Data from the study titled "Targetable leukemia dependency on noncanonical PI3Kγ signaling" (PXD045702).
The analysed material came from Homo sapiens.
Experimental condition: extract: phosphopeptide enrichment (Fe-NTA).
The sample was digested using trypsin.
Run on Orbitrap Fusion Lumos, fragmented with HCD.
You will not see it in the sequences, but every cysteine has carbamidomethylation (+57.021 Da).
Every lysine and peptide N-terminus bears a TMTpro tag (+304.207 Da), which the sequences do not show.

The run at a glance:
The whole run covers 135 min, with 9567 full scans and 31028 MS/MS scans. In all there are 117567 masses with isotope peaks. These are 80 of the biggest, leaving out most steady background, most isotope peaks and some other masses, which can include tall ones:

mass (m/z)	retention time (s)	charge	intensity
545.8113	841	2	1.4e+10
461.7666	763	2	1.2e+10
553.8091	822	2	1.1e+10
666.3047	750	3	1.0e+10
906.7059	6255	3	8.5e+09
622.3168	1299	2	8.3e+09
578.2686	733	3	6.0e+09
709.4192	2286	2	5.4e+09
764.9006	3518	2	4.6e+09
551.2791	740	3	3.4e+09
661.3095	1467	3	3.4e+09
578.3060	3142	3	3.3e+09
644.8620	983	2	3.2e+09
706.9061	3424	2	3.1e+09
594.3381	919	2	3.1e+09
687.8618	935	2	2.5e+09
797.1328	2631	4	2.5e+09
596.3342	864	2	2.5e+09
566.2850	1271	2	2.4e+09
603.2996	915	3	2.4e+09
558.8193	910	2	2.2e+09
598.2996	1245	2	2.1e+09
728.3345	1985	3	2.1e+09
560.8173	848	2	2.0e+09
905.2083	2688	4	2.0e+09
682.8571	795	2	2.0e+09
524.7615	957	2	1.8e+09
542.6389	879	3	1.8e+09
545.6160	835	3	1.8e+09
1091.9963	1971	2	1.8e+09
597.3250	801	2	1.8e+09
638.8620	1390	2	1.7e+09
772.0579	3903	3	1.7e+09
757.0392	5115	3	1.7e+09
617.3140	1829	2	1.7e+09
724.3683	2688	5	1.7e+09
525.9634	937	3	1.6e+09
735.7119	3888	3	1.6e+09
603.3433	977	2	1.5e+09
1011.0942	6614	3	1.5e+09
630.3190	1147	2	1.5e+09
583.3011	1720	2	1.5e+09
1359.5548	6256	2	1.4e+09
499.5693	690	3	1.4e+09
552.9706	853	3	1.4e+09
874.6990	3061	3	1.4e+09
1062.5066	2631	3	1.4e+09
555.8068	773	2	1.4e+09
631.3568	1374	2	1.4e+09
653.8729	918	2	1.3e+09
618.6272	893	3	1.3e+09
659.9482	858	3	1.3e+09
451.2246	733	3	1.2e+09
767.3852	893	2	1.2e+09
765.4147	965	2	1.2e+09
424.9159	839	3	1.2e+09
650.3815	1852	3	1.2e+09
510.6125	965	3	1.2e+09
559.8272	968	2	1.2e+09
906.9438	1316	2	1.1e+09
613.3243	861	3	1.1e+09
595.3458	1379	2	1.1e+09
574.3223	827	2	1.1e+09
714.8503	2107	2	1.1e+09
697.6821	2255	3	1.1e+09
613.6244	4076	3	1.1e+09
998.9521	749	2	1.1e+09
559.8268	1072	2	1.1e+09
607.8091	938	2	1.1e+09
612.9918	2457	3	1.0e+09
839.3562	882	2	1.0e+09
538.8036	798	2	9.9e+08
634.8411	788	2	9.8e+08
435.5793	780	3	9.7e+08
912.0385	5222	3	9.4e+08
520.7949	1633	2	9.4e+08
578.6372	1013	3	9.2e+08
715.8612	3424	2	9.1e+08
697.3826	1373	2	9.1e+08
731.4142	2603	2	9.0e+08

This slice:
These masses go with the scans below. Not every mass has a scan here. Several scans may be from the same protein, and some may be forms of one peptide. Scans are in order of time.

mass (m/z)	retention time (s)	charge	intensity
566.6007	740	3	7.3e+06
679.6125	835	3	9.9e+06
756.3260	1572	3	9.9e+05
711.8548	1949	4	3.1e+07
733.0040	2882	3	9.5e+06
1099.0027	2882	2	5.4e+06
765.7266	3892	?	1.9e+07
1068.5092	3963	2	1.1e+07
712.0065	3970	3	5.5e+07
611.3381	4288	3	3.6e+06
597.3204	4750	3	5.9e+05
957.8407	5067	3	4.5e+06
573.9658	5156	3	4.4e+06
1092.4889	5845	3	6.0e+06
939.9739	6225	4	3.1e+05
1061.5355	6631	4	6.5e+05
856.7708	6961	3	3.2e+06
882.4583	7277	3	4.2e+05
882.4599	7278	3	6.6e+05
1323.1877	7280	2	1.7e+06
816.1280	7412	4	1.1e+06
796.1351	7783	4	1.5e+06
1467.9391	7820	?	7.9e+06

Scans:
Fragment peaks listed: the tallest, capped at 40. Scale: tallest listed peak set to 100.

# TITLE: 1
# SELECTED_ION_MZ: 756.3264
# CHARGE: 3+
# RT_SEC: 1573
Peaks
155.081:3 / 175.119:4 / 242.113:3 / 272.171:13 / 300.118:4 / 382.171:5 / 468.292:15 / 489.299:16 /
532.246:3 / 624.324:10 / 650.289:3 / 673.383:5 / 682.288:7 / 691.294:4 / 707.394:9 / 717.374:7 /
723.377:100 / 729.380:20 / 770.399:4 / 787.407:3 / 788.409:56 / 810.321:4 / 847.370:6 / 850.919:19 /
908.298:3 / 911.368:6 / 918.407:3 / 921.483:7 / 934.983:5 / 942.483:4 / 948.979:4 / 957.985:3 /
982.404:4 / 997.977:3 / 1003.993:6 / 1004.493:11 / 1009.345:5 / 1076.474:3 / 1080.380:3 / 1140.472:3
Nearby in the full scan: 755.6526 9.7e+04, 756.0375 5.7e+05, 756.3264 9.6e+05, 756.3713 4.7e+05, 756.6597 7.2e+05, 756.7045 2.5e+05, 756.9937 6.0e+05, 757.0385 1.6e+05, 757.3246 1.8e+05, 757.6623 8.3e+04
Peak labels: b5 (788.409); b2 (489.299); y8-H3PO4 (911.368); b4 (673.383); y8 (1009.345); y9-H3PO4 (982.404); y14-H3PO4^2 (691.294); b7 (942.483); y7-H3PO4 (810.321); y1 (175.119); b5-H2O (770.399); int. PSD (300.118); y5-H3PO4 (532.246); y11-H3PO4 (1140.472); y7 (908.298); int. PGS (242.113); y9 (1080.380)
Peptide: PSPSDPGSGTATMM(+15.99)NS(+79.97)SSR
Estimated probability: 0.30
Close rivals: PSPSDPGSGTATMM(+15.99)NSS(+79.97)SR [0.30]; PSPSDPGSGTATMM(+15.99)NSSS(+79.97)R [0.25]; PSPSDPGSGTATM(+15.99)MNS(+79.97)SSR [0.10]
Protein: Transport and Golgi organization protein 1 homolog (MIA3, Q5JRA6)

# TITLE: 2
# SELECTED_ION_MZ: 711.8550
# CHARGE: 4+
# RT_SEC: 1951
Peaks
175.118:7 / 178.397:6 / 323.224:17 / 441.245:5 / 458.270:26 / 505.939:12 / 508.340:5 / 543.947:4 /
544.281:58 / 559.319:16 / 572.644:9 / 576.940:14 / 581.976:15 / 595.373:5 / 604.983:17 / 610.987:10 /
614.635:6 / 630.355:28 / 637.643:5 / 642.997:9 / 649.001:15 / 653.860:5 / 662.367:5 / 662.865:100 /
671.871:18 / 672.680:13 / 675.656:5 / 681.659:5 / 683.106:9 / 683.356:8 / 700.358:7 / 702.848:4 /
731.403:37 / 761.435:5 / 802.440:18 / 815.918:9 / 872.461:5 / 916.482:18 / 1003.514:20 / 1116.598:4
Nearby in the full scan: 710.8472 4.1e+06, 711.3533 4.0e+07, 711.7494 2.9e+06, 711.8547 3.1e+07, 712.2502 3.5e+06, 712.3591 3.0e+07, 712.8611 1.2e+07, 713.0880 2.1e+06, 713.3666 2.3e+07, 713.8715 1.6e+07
Peak labels: y17-H3PO4^2 (916.482); y1 (175.118); b4 (761.435)
Peptide: IDDIPGLSDTS(+79.97)PDLSSRSSSRVR
Estimated probability: 0.15
Close rivals: IDDIPGLS(+79.97)DTSPDLSSRSSSRVR [0.10]; IDDIPGLSDTSPDLSSRSSS(+79.97)RVR [0.05]; IDDIPGLSDTSPDLSSRS(+79.97)SSRVR [0.05]
Protein: Solute carrier family 12 member 6 (SLC12A6, Q9UHW9), if the peptide is right

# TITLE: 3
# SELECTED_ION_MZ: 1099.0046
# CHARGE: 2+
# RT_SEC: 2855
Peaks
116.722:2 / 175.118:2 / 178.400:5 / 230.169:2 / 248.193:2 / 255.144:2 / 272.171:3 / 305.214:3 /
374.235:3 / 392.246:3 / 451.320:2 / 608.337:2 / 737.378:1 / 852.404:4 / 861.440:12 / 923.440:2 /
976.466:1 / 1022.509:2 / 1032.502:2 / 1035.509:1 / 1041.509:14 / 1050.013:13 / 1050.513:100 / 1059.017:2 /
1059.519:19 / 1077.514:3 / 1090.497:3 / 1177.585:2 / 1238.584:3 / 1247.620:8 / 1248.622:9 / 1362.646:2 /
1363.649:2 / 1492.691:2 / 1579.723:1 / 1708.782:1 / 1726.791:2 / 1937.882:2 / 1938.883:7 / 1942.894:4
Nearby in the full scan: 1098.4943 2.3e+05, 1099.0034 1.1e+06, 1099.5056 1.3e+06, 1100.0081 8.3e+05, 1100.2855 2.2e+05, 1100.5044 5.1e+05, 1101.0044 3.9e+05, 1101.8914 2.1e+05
Peak labels: precursor-H3PO4^2 (1050.013); y9 (861.440); y13 M+1 (1248.622); y13 (1247.620); b5-H3PO4 (852.404); y11 (1077.514); y2 (272.171); b9-H3PO4 (1238.584); cleaved tag (305.214); b1 (392.246); y2-NH3 (255.144); y14 M+1 (1363.649); b7-H3PO4 (1022.509); b6-H3PO4 (923.440); b3-H3PO4 (608.337); y1 (175.118); y14 (1362.646); y10 (976.466); b4-H3PO4 (737.378)
Peptide: SFS(+79.97)EDAVTDSSGSGTLPR
Estimated probability: 0.85
Close rivals: S(+79.97)FSEDAVTDSSGSGTLPR [0.15]
Protein: Inverted formin-2 (INF2, Q27J81)

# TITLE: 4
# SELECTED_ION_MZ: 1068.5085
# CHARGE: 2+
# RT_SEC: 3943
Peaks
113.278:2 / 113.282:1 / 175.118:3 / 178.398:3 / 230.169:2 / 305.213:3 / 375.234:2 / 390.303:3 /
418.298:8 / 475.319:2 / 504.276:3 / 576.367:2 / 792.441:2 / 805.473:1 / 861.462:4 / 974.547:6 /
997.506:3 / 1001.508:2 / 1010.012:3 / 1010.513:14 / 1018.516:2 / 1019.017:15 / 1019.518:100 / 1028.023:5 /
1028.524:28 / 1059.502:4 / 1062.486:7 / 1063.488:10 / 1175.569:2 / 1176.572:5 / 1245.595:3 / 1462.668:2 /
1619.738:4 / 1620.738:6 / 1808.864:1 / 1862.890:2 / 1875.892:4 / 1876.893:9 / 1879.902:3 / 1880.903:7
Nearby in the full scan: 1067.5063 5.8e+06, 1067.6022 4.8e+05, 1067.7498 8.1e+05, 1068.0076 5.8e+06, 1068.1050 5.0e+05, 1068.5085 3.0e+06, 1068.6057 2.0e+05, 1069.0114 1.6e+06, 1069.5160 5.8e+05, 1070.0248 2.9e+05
Peak labels: precursor-H3PO4^2 M+2 (1019.518); precursor-H3PO4^2 M+1 (1019.017); y9 M+1 (1063.488); b1 (418.298); y9 (1062.486); b7-H3PO4 (974.547); y10 M+1 (1176.572); b6-H3PO4 (861.462); cleaved tag (305.213); y1 (175.118); a1 (390.303); y4 (504.276); y3 (375.234); b5 (792.441); b3 (576.367); b2 (475.319); y10 (1175.569); precursor-H3PO4^2 (1018.516)
Peptide: LGTSES(+79.97)LPCTAEELSR via the M+2 peak
Estimated probability: 0.95
Close rivals: none close
Protein: Serine/threonine-protein kinase D2 (PRKD2, Q9BZL6)

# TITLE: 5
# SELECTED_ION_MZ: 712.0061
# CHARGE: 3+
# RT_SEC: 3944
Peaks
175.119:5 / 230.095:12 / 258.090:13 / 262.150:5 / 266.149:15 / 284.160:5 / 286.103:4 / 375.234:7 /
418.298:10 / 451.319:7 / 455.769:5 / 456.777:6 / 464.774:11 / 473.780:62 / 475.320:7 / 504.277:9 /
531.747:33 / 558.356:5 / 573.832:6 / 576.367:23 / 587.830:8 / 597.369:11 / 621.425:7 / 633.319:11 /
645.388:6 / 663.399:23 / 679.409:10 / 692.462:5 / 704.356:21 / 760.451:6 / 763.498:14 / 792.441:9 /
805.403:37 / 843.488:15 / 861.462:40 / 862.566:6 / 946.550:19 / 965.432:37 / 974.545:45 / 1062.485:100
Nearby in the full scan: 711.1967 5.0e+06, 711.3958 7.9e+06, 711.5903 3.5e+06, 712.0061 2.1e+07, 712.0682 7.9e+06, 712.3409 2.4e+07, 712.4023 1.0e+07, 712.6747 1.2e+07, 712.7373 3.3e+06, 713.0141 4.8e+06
Peak labels: y9 (1062.485); b7-H3PO4 (974.545); b6-H3PO4 (861.462); y8 (965.432); y7 (805.403); y9^2 (531.747); b4 (663.399); b3 (576.367); y6 (704.356); int. PC (258.090); int. PC-CO (230.095); y5 (633.319); b1 (418.298); y4 (504.277); b5 (792.441); y3 (375.234); b2 (475.320); b4-H2O (645.388); y2 (262.150); y1 (175.119); b3-H2O (558.356)
Peptide: LGTSES(+79.97)LPCTAEELSR
Estimated probability: 0.99
Close rivals: none close
Protein: Serine/threonine-protein kinase D2 (PRKD2, Q9BZL6)

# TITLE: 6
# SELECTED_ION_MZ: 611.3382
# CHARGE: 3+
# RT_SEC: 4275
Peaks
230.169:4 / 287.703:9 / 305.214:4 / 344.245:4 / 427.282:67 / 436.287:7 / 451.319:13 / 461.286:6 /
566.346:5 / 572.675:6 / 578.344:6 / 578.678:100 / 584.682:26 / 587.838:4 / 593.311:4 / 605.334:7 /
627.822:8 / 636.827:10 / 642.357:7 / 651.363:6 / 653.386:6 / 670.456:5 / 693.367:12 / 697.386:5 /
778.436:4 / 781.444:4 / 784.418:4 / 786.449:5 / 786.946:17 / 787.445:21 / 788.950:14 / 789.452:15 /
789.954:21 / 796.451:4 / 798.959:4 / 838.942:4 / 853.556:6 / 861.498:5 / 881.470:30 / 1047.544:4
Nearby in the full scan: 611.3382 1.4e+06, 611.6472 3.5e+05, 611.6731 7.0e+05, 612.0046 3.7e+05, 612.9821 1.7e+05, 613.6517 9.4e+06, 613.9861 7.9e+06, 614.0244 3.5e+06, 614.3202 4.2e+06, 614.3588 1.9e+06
Peak labels: precursor-H3PO4^3 (578.678); b5-H3PO4^2 (427.282); y5 (881.470); y1 (451.319); b2^2 (287.703); b9-H3PO4^2 (642.357); precursor-H2O^3 (605.334); b5-H3PO4 (853.556); b3-NH3 (670.456); y2 (566.346); y3 (697.386); y4 (784.418); b3^2 (344.245); y7-H3PO4 (1047.544); cleaved tag (305.214)
Peptide: LRLPS(+79.97)PSMDK
Estimated probability: 0.99
Close rivals: none close
Protein: E3 ubiquitin-protein ligase TRIM36 (TRIM36, Q9NQ86)

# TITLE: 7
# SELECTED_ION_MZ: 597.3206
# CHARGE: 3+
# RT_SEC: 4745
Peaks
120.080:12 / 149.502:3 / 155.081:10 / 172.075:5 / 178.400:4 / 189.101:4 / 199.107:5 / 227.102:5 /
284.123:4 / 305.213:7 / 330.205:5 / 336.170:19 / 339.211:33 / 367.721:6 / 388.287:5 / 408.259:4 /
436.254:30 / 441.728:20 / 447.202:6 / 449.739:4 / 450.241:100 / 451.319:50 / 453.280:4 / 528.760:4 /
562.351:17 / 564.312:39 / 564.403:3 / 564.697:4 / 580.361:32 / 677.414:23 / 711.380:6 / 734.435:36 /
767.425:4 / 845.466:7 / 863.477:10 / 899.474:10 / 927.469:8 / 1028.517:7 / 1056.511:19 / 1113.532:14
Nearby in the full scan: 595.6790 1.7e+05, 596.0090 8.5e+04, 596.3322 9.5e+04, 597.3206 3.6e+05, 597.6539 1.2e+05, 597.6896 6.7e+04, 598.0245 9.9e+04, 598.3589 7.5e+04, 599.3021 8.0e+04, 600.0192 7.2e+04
Peak labels: y1 (451.319); b2 (564.312); y4 (734.435); y3^2 (339.211); y2 (580.361); b1 (436.254); y3 (677.414); b6 (1056.511); y2-H2O (562.351); b7 (1113.532); Imm-F (120.080); int. GP (155.081); a5 (899.474); y5 (863.477); b5 (927.469); cleaved tag (305.213); y5-H2O (845.466); a6 (1028.517); y4^2 (367.721); b3 (711.380); int. PE-CO (199.107); int. PE (227.102); y3-H2O^2 (330.205); a1 (408.259); int. EGP (284.123)
Peptide: MQFS(-18.01)FEGPEK
Estimated probability: 0.85
Close rivals: none close
Protein: IQ motif and SEC7 domain-containing protein 1 (IQSEC1, Q6DN90)

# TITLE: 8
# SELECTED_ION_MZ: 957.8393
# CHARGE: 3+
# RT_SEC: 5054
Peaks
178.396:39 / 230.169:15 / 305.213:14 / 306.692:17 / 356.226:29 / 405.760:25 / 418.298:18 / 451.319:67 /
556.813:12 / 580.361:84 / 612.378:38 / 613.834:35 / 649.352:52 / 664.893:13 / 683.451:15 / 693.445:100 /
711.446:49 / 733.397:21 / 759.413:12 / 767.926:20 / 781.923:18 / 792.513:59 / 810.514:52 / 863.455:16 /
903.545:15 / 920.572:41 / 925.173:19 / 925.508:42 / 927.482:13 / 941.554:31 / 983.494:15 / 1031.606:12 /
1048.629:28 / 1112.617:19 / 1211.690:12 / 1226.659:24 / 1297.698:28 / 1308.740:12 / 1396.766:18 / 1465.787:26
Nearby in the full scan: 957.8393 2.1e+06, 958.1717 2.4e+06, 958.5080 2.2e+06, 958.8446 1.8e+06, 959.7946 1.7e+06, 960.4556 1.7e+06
Peak labels: y3 (693.445); y2 (580.361); y1 (451.319); y4 (792.513); b5 (810.514); b10^2 (649.352); b4 (711.446); precursor-H3PO4^3 M+1 (925.508); y5 (920.572); b3 (612.378); b9^2 (613.834); b6 (941.554); b4^2 (356.226); y6 (1048.629); b10 (1297.698); b12-H3PO4 (1465.787); b5^2 (405.760); b9 (1226.659); b12-H3PO4^2 (733.397); precursor-H3PO4^3 (925.173); b8 (1112.617); b11 (1396.766); b1 (418.298); b13-H3PO4^2 (781.923); b3^2 (306.692); b14-H3PO4^2 (863.455); y5-NH3 (903.545); a4 (683.451); cleaved tag (305.213); b15-H3PO4^2 (927.482); y8 (1308.740); b8^2 (556.813); y6-NH3 (1031.606); y7 (1211.690)
Peptide: LGHVVMGNNAVS(+79.97)PYQQVIEK
Estimated probability: 0.99
Close rivals: none close
Protein: Eukaryotic translation initiation factor 3 subunit E (EIF3E, P60228)

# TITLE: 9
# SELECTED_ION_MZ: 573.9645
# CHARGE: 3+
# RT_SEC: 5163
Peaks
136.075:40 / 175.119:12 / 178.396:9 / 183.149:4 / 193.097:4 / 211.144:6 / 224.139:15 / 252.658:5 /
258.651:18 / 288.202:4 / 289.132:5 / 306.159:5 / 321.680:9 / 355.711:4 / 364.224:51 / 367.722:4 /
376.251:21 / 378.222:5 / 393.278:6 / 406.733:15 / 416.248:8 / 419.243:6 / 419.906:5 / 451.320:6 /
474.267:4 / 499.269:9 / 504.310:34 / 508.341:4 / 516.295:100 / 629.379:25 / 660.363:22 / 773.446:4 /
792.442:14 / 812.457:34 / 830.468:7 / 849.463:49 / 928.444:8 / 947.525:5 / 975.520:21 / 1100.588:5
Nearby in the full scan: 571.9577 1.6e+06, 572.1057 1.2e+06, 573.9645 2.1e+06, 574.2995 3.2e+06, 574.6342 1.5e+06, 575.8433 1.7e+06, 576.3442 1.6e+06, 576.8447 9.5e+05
Peak labels: y4 (516.295); y7 (849.463); Imm-Y (136.075); b2 (504.310); y5 (629.379); b4-H3PO4 (660.363); b1 (376.251); y4^2 (258.651); y6 (792.442); y1 (175.119); y4-NH3 (499.269); b6 (928.444); b6-H3PO4 (830.468); y3 (419.243); int. IP (211.144); y2 (306.159); y2-NH3 (289.132); int. IP-CO (183.149); b5-H3PO4 (773.446)
Peptide: AQS(+79.97)SLGYIPLMR
Estimated probability: 0.55
Close rivals: AQSS(+79.97)LGYIPLMR [0.40]
Protein: Serine/threonine-protein kinase D2 (PRKD2, Q9BZL6)

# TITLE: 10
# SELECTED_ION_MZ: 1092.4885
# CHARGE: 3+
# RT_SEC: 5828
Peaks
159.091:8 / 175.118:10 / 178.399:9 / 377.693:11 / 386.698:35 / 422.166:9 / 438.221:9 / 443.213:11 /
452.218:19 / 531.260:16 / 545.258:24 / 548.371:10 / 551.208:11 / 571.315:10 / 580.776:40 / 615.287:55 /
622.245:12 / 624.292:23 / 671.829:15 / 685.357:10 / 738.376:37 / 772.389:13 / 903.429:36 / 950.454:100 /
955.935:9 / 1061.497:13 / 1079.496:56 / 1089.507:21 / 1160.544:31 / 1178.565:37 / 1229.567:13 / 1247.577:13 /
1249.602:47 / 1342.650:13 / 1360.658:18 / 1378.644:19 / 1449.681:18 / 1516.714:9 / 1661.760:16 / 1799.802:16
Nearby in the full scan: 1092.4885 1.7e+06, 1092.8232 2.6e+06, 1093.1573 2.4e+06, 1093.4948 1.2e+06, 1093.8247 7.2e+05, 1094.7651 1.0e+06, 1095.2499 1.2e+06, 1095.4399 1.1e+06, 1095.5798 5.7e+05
Peak labels: y8 (950.454); y9 (1079.496); b8-H2O^2 (615.287); y11 (1249.602); b7^2 (580.776); y6 (738.376); y10 (1178.565); b5 (903.429); b4^2 (386.698); b7 (1160.544); b6^2 (545.258); b8^2 (624.292); b6 (1089.507); b5^2 (452.218); y12 (1378.644); y13 (1449.681); b9 (1360.658); y15 (1661.760); b9-H2O^2 (671.829); b8 (1247.577); b9-H2O (1342.650); b4 (772.389); b8-H2O (1229.567); b4-H2O^2 (377.693); b5-H2O^2 (443.213); b3 (685.357); y1 (175.118); b2 (571.315); b11-H3PO4 (1516.714); Imm-W (159.091)
Peptide: EHNSMWASLSS(+79.97)PDAEAVEPDFSSIER
Estimated probability: 0.85
Close rivals: EHNSMWASLS(+79.97)SPDAEAVEPDFSSIER [0.10]
Protein: Inverted formin-2 (INF2, Q27J81)

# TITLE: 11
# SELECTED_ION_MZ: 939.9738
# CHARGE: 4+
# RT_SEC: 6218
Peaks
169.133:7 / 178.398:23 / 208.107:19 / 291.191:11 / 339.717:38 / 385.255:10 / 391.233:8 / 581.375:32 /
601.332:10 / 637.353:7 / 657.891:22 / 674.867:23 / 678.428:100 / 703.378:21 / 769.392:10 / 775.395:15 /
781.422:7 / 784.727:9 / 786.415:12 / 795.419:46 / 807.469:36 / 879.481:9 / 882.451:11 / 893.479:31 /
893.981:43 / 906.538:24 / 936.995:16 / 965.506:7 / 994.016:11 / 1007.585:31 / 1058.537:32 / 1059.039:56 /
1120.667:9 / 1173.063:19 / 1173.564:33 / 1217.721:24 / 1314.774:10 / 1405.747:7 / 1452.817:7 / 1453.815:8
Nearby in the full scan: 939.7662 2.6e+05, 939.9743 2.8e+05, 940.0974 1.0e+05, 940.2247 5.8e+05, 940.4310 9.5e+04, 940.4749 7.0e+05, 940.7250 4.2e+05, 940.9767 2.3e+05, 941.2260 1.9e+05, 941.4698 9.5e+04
Peak labels: y6 (678.428); b19^2 M+1 (1059.039); b13^2 (795.419); b15^2 M+1 (893.981); y6^2 (339.717); y7 (807.469); b21-H3PO4^2 M+1 (1173.564); b19^2 (1058.537); y5 (581.375); b15^2 (893.479); y9 (1007.585); y11 (1217.721); y8 (906.538); b10^2 (674.867); y12^2 (657.891); b11^2 (703.378); b21-H3PO4^2 (1173.063); b16^2 (936.995); b13-H2O^2 (786.415); b18^2 (994.016); y5^2 (291.191); b9^2 (601.332); y3 (385.255); y12 (1314.774); y10 (1120.667); b17^2 (965.506); int. PPLTVE (637.353); b11 (1405.747)
Peptide: RGPLSQNGSFGPSPVSGGECS(+79.97)PPLTVEPPVRPL
Estimated probability: 0.99
Close rivals: none close
Protein: Transport and Golgi organization protein 1 homolog (MIA3, Q5JRA6)

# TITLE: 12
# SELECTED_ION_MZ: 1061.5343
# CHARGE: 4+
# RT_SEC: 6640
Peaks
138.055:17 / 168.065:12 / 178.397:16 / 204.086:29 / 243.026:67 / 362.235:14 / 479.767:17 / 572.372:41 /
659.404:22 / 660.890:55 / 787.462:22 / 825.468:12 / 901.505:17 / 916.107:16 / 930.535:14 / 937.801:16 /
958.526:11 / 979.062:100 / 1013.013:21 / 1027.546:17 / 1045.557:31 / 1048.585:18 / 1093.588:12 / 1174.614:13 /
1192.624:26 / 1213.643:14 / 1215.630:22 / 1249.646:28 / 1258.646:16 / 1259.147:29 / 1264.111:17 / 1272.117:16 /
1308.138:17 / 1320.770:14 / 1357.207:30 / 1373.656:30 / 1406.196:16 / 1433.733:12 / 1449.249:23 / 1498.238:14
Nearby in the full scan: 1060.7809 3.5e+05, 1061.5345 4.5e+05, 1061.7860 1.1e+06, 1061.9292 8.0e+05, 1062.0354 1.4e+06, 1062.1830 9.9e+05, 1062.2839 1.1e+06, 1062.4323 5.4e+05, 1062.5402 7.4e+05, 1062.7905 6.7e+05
Peak labels: y18^2 (979.062); y12^2 (660.890); b3 (572.372); b8 (1045.557); y24-H3PO4^2 M+1 (1259.147); b10 (1249.646); b9 (1192.624); b5 (787.462); b4 (659.404); b8-H2O (1027.546); y23^2 (1264.111); b6 (901.505); y24-H3PO4^2 (1258.646); y12 (1320.770); y17^2 (930.535); b1 (362.235); b9-H2O (1174.614); b12 (1433.733); y20-H3PO4^2 (1093.588); y15^2 (825.468); b7 (958.526)
Peptide: GPLSQNGSFGPSPVSGGECS(+79.97)PPLTVEPPVRPLSATLNR
Estimated probability: 0.85
Close rivals: none close
Protein: Transport and Golgi organization protein 1 homolog (MIA3, Q5JRA6)

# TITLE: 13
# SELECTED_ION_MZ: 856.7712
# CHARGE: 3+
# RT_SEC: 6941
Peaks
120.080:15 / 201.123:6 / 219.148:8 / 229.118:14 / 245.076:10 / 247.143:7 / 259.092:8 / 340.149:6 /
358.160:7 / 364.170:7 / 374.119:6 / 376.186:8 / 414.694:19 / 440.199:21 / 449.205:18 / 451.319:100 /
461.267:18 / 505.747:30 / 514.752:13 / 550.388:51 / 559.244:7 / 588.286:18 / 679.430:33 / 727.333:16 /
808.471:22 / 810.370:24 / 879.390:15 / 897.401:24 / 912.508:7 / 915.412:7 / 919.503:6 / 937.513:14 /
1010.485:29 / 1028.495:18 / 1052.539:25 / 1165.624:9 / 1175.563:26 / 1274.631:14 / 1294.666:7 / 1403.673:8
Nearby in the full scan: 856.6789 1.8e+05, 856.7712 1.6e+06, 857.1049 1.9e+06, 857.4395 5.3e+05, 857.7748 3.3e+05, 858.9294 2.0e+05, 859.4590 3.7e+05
Peak labels: y1 (451.319); y2 (550.388); y3 (679.430); b7-H2O (1010.485); b8 (1175.563); y6 (1052.539); b6-H2O (897.401); b5-H2O (810.370); y4 (808.471); b7 (1028.495); b2-H3PO4 (461.267); b4 (727.333); Imm-F (120.080); y5 (937.513); int. VE (229.118); b9 (1274.631); int. DE (245.076); y7 (1165.624); int. EE (259.092); int. FV-CO (219.148); b10 (1403.673); int. FVE (376.186); int. ELD (358.160); b2 (559.244); b6 (915.412); int. FV (247.143); y8 (1294.666); y5-H2O (919.503); int. DEE (374.119); int. SL (201.123); int. ELD-H2O (340.149)
Peptide: SS(+79.97)PATSLFVELDEEEVK
Estimated probability: 0.80
Close rivals: S(+79.97)SPATSLFVELDEEEVK [0.15]
Protein: Bcl-2-like protein 13 (BCL2L13, Q9BXK5)

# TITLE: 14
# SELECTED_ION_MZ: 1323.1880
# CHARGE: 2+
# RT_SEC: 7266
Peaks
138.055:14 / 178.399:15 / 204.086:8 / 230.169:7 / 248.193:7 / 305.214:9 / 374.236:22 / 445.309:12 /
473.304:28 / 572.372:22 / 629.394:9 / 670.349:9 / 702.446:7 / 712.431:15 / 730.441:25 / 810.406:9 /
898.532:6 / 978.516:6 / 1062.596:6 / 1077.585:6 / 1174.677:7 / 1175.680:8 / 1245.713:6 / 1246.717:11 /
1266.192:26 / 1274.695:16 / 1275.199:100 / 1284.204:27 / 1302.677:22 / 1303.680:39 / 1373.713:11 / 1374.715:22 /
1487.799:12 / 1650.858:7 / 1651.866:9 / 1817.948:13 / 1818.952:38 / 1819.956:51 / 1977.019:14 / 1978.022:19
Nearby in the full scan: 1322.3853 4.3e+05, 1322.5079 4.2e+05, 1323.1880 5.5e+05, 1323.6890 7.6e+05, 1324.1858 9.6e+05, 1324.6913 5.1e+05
Peak labels: b2-H3PO4 (473.304); b5-H3PO4 (730.441); b3-H3PO4 (572.372); y11 (1302.677); y16 (1817.948); y12 (1373.713); b4-H3PO4 (629.394); b13-H2O M+1 (1651.866); cleaved tag (305.214); b5-H2O (810.406); b3 (670.349); b9-H3PO4 M+1 (1175.680); b9-H3PO4 (1174.677); b13-H2O (1650.858); b7-H3PO4 (898.532); b7-H2O (978.516); b10-H3PO4 (1245.713)
Peptide: S(+79.97)VVGTPAYLAPEVLLNQGYNR
Estimated probability: 0.90
Close rivals: none close
Protein: Serine/threonine-protein kinase D2 (PRKD2, Q9BZL6)

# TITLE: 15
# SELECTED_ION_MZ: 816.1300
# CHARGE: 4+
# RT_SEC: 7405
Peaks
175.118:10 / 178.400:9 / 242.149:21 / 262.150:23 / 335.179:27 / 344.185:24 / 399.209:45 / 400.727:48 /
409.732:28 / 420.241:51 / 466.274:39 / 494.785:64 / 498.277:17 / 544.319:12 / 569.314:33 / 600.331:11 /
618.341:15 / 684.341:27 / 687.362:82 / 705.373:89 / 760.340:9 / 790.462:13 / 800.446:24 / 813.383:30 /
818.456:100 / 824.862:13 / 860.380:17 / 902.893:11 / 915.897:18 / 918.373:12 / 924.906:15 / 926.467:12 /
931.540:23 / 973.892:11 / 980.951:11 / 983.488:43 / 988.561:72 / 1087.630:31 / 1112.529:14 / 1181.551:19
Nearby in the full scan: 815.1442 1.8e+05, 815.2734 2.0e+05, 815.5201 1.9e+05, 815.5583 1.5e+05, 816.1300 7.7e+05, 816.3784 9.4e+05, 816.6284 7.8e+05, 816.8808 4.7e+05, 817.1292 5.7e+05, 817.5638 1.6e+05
Peak labels: b5 (818.456); b4 (705.373); b4-H2O (687.362); b7 (988.561); b1 (420.241); y3 (399.209); y9 (983.488); y5 (569.314); b8 (1087.630); y7 (813.383); y6 (684.341); b5-H2O (800.446); y2 (262.150); b6 (931.540); int. LQ (242.149); y11-H3PO4 (1181.551); y4 (498.277); b3 (618.341); y10 (1112.529); a5 (790.462); y8 (926.467); y17-H3PO4^2 (918.373); b3-H2O (600.331); y1 (175.118)
Peptide: DPTSLLGVLQAEADS(+79.97)TS(+79.97)EGLEDAVHSR
Estimated probability: 0.65
Close rivals: DPTSLLGVLQAEADST(+79.97)S(+79.97)EGLEDAVHSR [0.30]
Protein: Inverted formin-2 (INF2, Q27J81)

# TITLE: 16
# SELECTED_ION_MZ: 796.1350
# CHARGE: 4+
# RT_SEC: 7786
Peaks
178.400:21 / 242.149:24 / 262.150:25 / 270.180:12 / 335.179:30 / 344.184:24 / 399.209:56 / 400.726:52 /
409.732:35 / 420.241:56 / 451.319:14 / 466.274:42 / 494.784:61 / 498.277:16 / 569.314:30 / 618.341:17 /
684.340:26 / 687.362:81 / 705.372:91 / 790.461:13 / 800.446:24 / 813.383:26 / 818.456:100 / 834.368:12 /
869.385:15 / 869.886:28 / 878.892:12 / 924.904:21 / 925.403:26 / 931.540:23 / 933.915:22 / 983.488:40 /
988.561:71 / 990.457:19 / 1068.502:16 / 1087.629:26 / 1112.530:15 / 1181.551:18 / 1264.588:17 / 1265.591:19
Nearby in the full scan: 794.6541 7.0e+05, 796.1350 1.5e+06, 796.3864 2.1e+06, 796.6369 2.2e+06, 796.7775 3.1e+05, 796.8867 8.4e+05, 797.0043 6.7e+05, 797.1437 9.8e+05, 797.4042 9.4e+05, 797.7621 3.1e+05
Peak labels: b5 (818.456); b4 (705.372); b4-H2O (687.362); b7 (988.561); b1 (420.241); y3 (399.209); y9 (983.488); y5 (569.314); y7 (813.383); y6 (684.340); b8 (1087.629); y2 (262.150); int. LQ (242.149); b5-H2O (800.446); b6 (931.540); y11-H3PO4 (1181.551); b3 (618.341); y4 (498.277); y10 (1112.530); a5 (790.461); int. LGV (270.180)
Peptide: DPTSLLGVLQAEADSTS(+79.97)EGLEDAVHSR
Estimated probability: 0.80
Close rivals: DPTSLLGVLQAEADS(+79.97)TSEGLEDAVHSR [0.10]
Protein: Inverted formin-2 (INF2, Q27J81)

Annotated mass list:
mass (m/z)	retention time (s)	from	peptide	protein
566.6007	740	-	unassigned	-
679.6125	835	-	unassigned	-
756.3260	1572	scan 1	PSPSDPGSGTATMM(+15.99)NS(+79.97)SSR (site uncertain)	MIA3
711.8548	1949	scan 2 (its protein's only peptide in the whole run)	IDDIPGLSDTS(+79.97)PDLSSRSSSRVR (only a guess)	SLC12A6, if the peptide is right (rests on one peptide)
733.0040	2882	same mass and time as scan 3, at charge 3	SFS(+79.97)EDAVTDSSGSGTLPR (site uncertain)	INF2
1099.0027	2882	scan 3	SFS(+79.97)EDAVTDSSGSGTLPR (site uncertain)	INF2
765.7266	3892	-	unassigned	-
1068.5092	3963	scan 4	LGTSES(+79.97)LPCTAEELSR via the M+2 peak	PRKD2
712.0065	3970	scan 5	LGTSES(+79.97)LPCTAEELSR	PRKD2
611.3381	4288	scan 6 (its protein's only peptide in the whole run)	LRLPS(+79.97)PSMDK	TRIM36 (rests on one peptide)
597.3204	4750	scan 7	MQFS(-18.01)FEGPEK	IQSEC1
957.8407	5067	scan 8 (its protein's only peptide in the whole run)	LGHVVMGNNAVS(+79.97)PYQQVIEK	EIF3E (rests on one peptide)
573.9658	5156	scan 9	AQS(+79.97)SLGYIPLMR (site uncertain)	PRKD2
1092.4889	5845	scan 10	EHNSMWASLSS(+79.97)PDAEAVEPDFSSIER (site uncertain)	INF2
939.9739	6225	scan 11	RGPLSQNGSFGPSPVSGGECS(+79.97)PPLTVEPPVRPL	MIA3
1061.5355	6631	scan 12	GPLSQNGSFGPSPVSGGECS(+79.97)PPLTVEPPVRPLSATLNR	MIA3
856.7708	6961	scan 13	SS(+79.97)PATSLFVELDEEEVK (site uncertain)	BCL2L13
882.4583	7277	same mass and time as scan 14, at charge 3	S(+79.97)VVGTPAYLAPEVLLNQGYNR	PRKD2
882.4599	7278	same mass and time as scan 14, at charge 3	S(+79.97)VVGTPAYLAPEVLLNQGYNR	PRKD2
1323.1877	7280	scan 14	S(+79.97)VVGTPAYLAPEVLLNQGYNR	PRKD2
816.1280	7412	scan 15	DPTSLLGVLQAEADS(+79.97)TS(+79.97)EGLEDAVHSR (site uncertain)	INF2
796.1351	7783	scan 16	DPTSLLGVLQAEADSTS(+79.97)EGLEDAVHSR (site uncertain)	INF2
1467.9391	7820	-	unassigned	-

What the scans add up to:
- Scans 1, 11 and 12: 3 peptides of Transport and Golgi organization protein 1 homolog (MIA3, Q5JRA6). These scans cover residues 1658-1696 and 1724-1742 of its 1907 residues.
- Scans 3, 10, 15 and 16: 3 peptides of Inverted formin-2 (INF2, Q27J81). These scans cover residues 579-604, 1133-1159 and 1192-1209 of its 1249 residues.
- Scans 4, 5, 9 and 14: 3 peptides of Serine/threonine-protein kinase D2 (PRKD2, Q9BZL6). These scans cover residues 209-224, 372-383 and 710-730 of its 878 residues.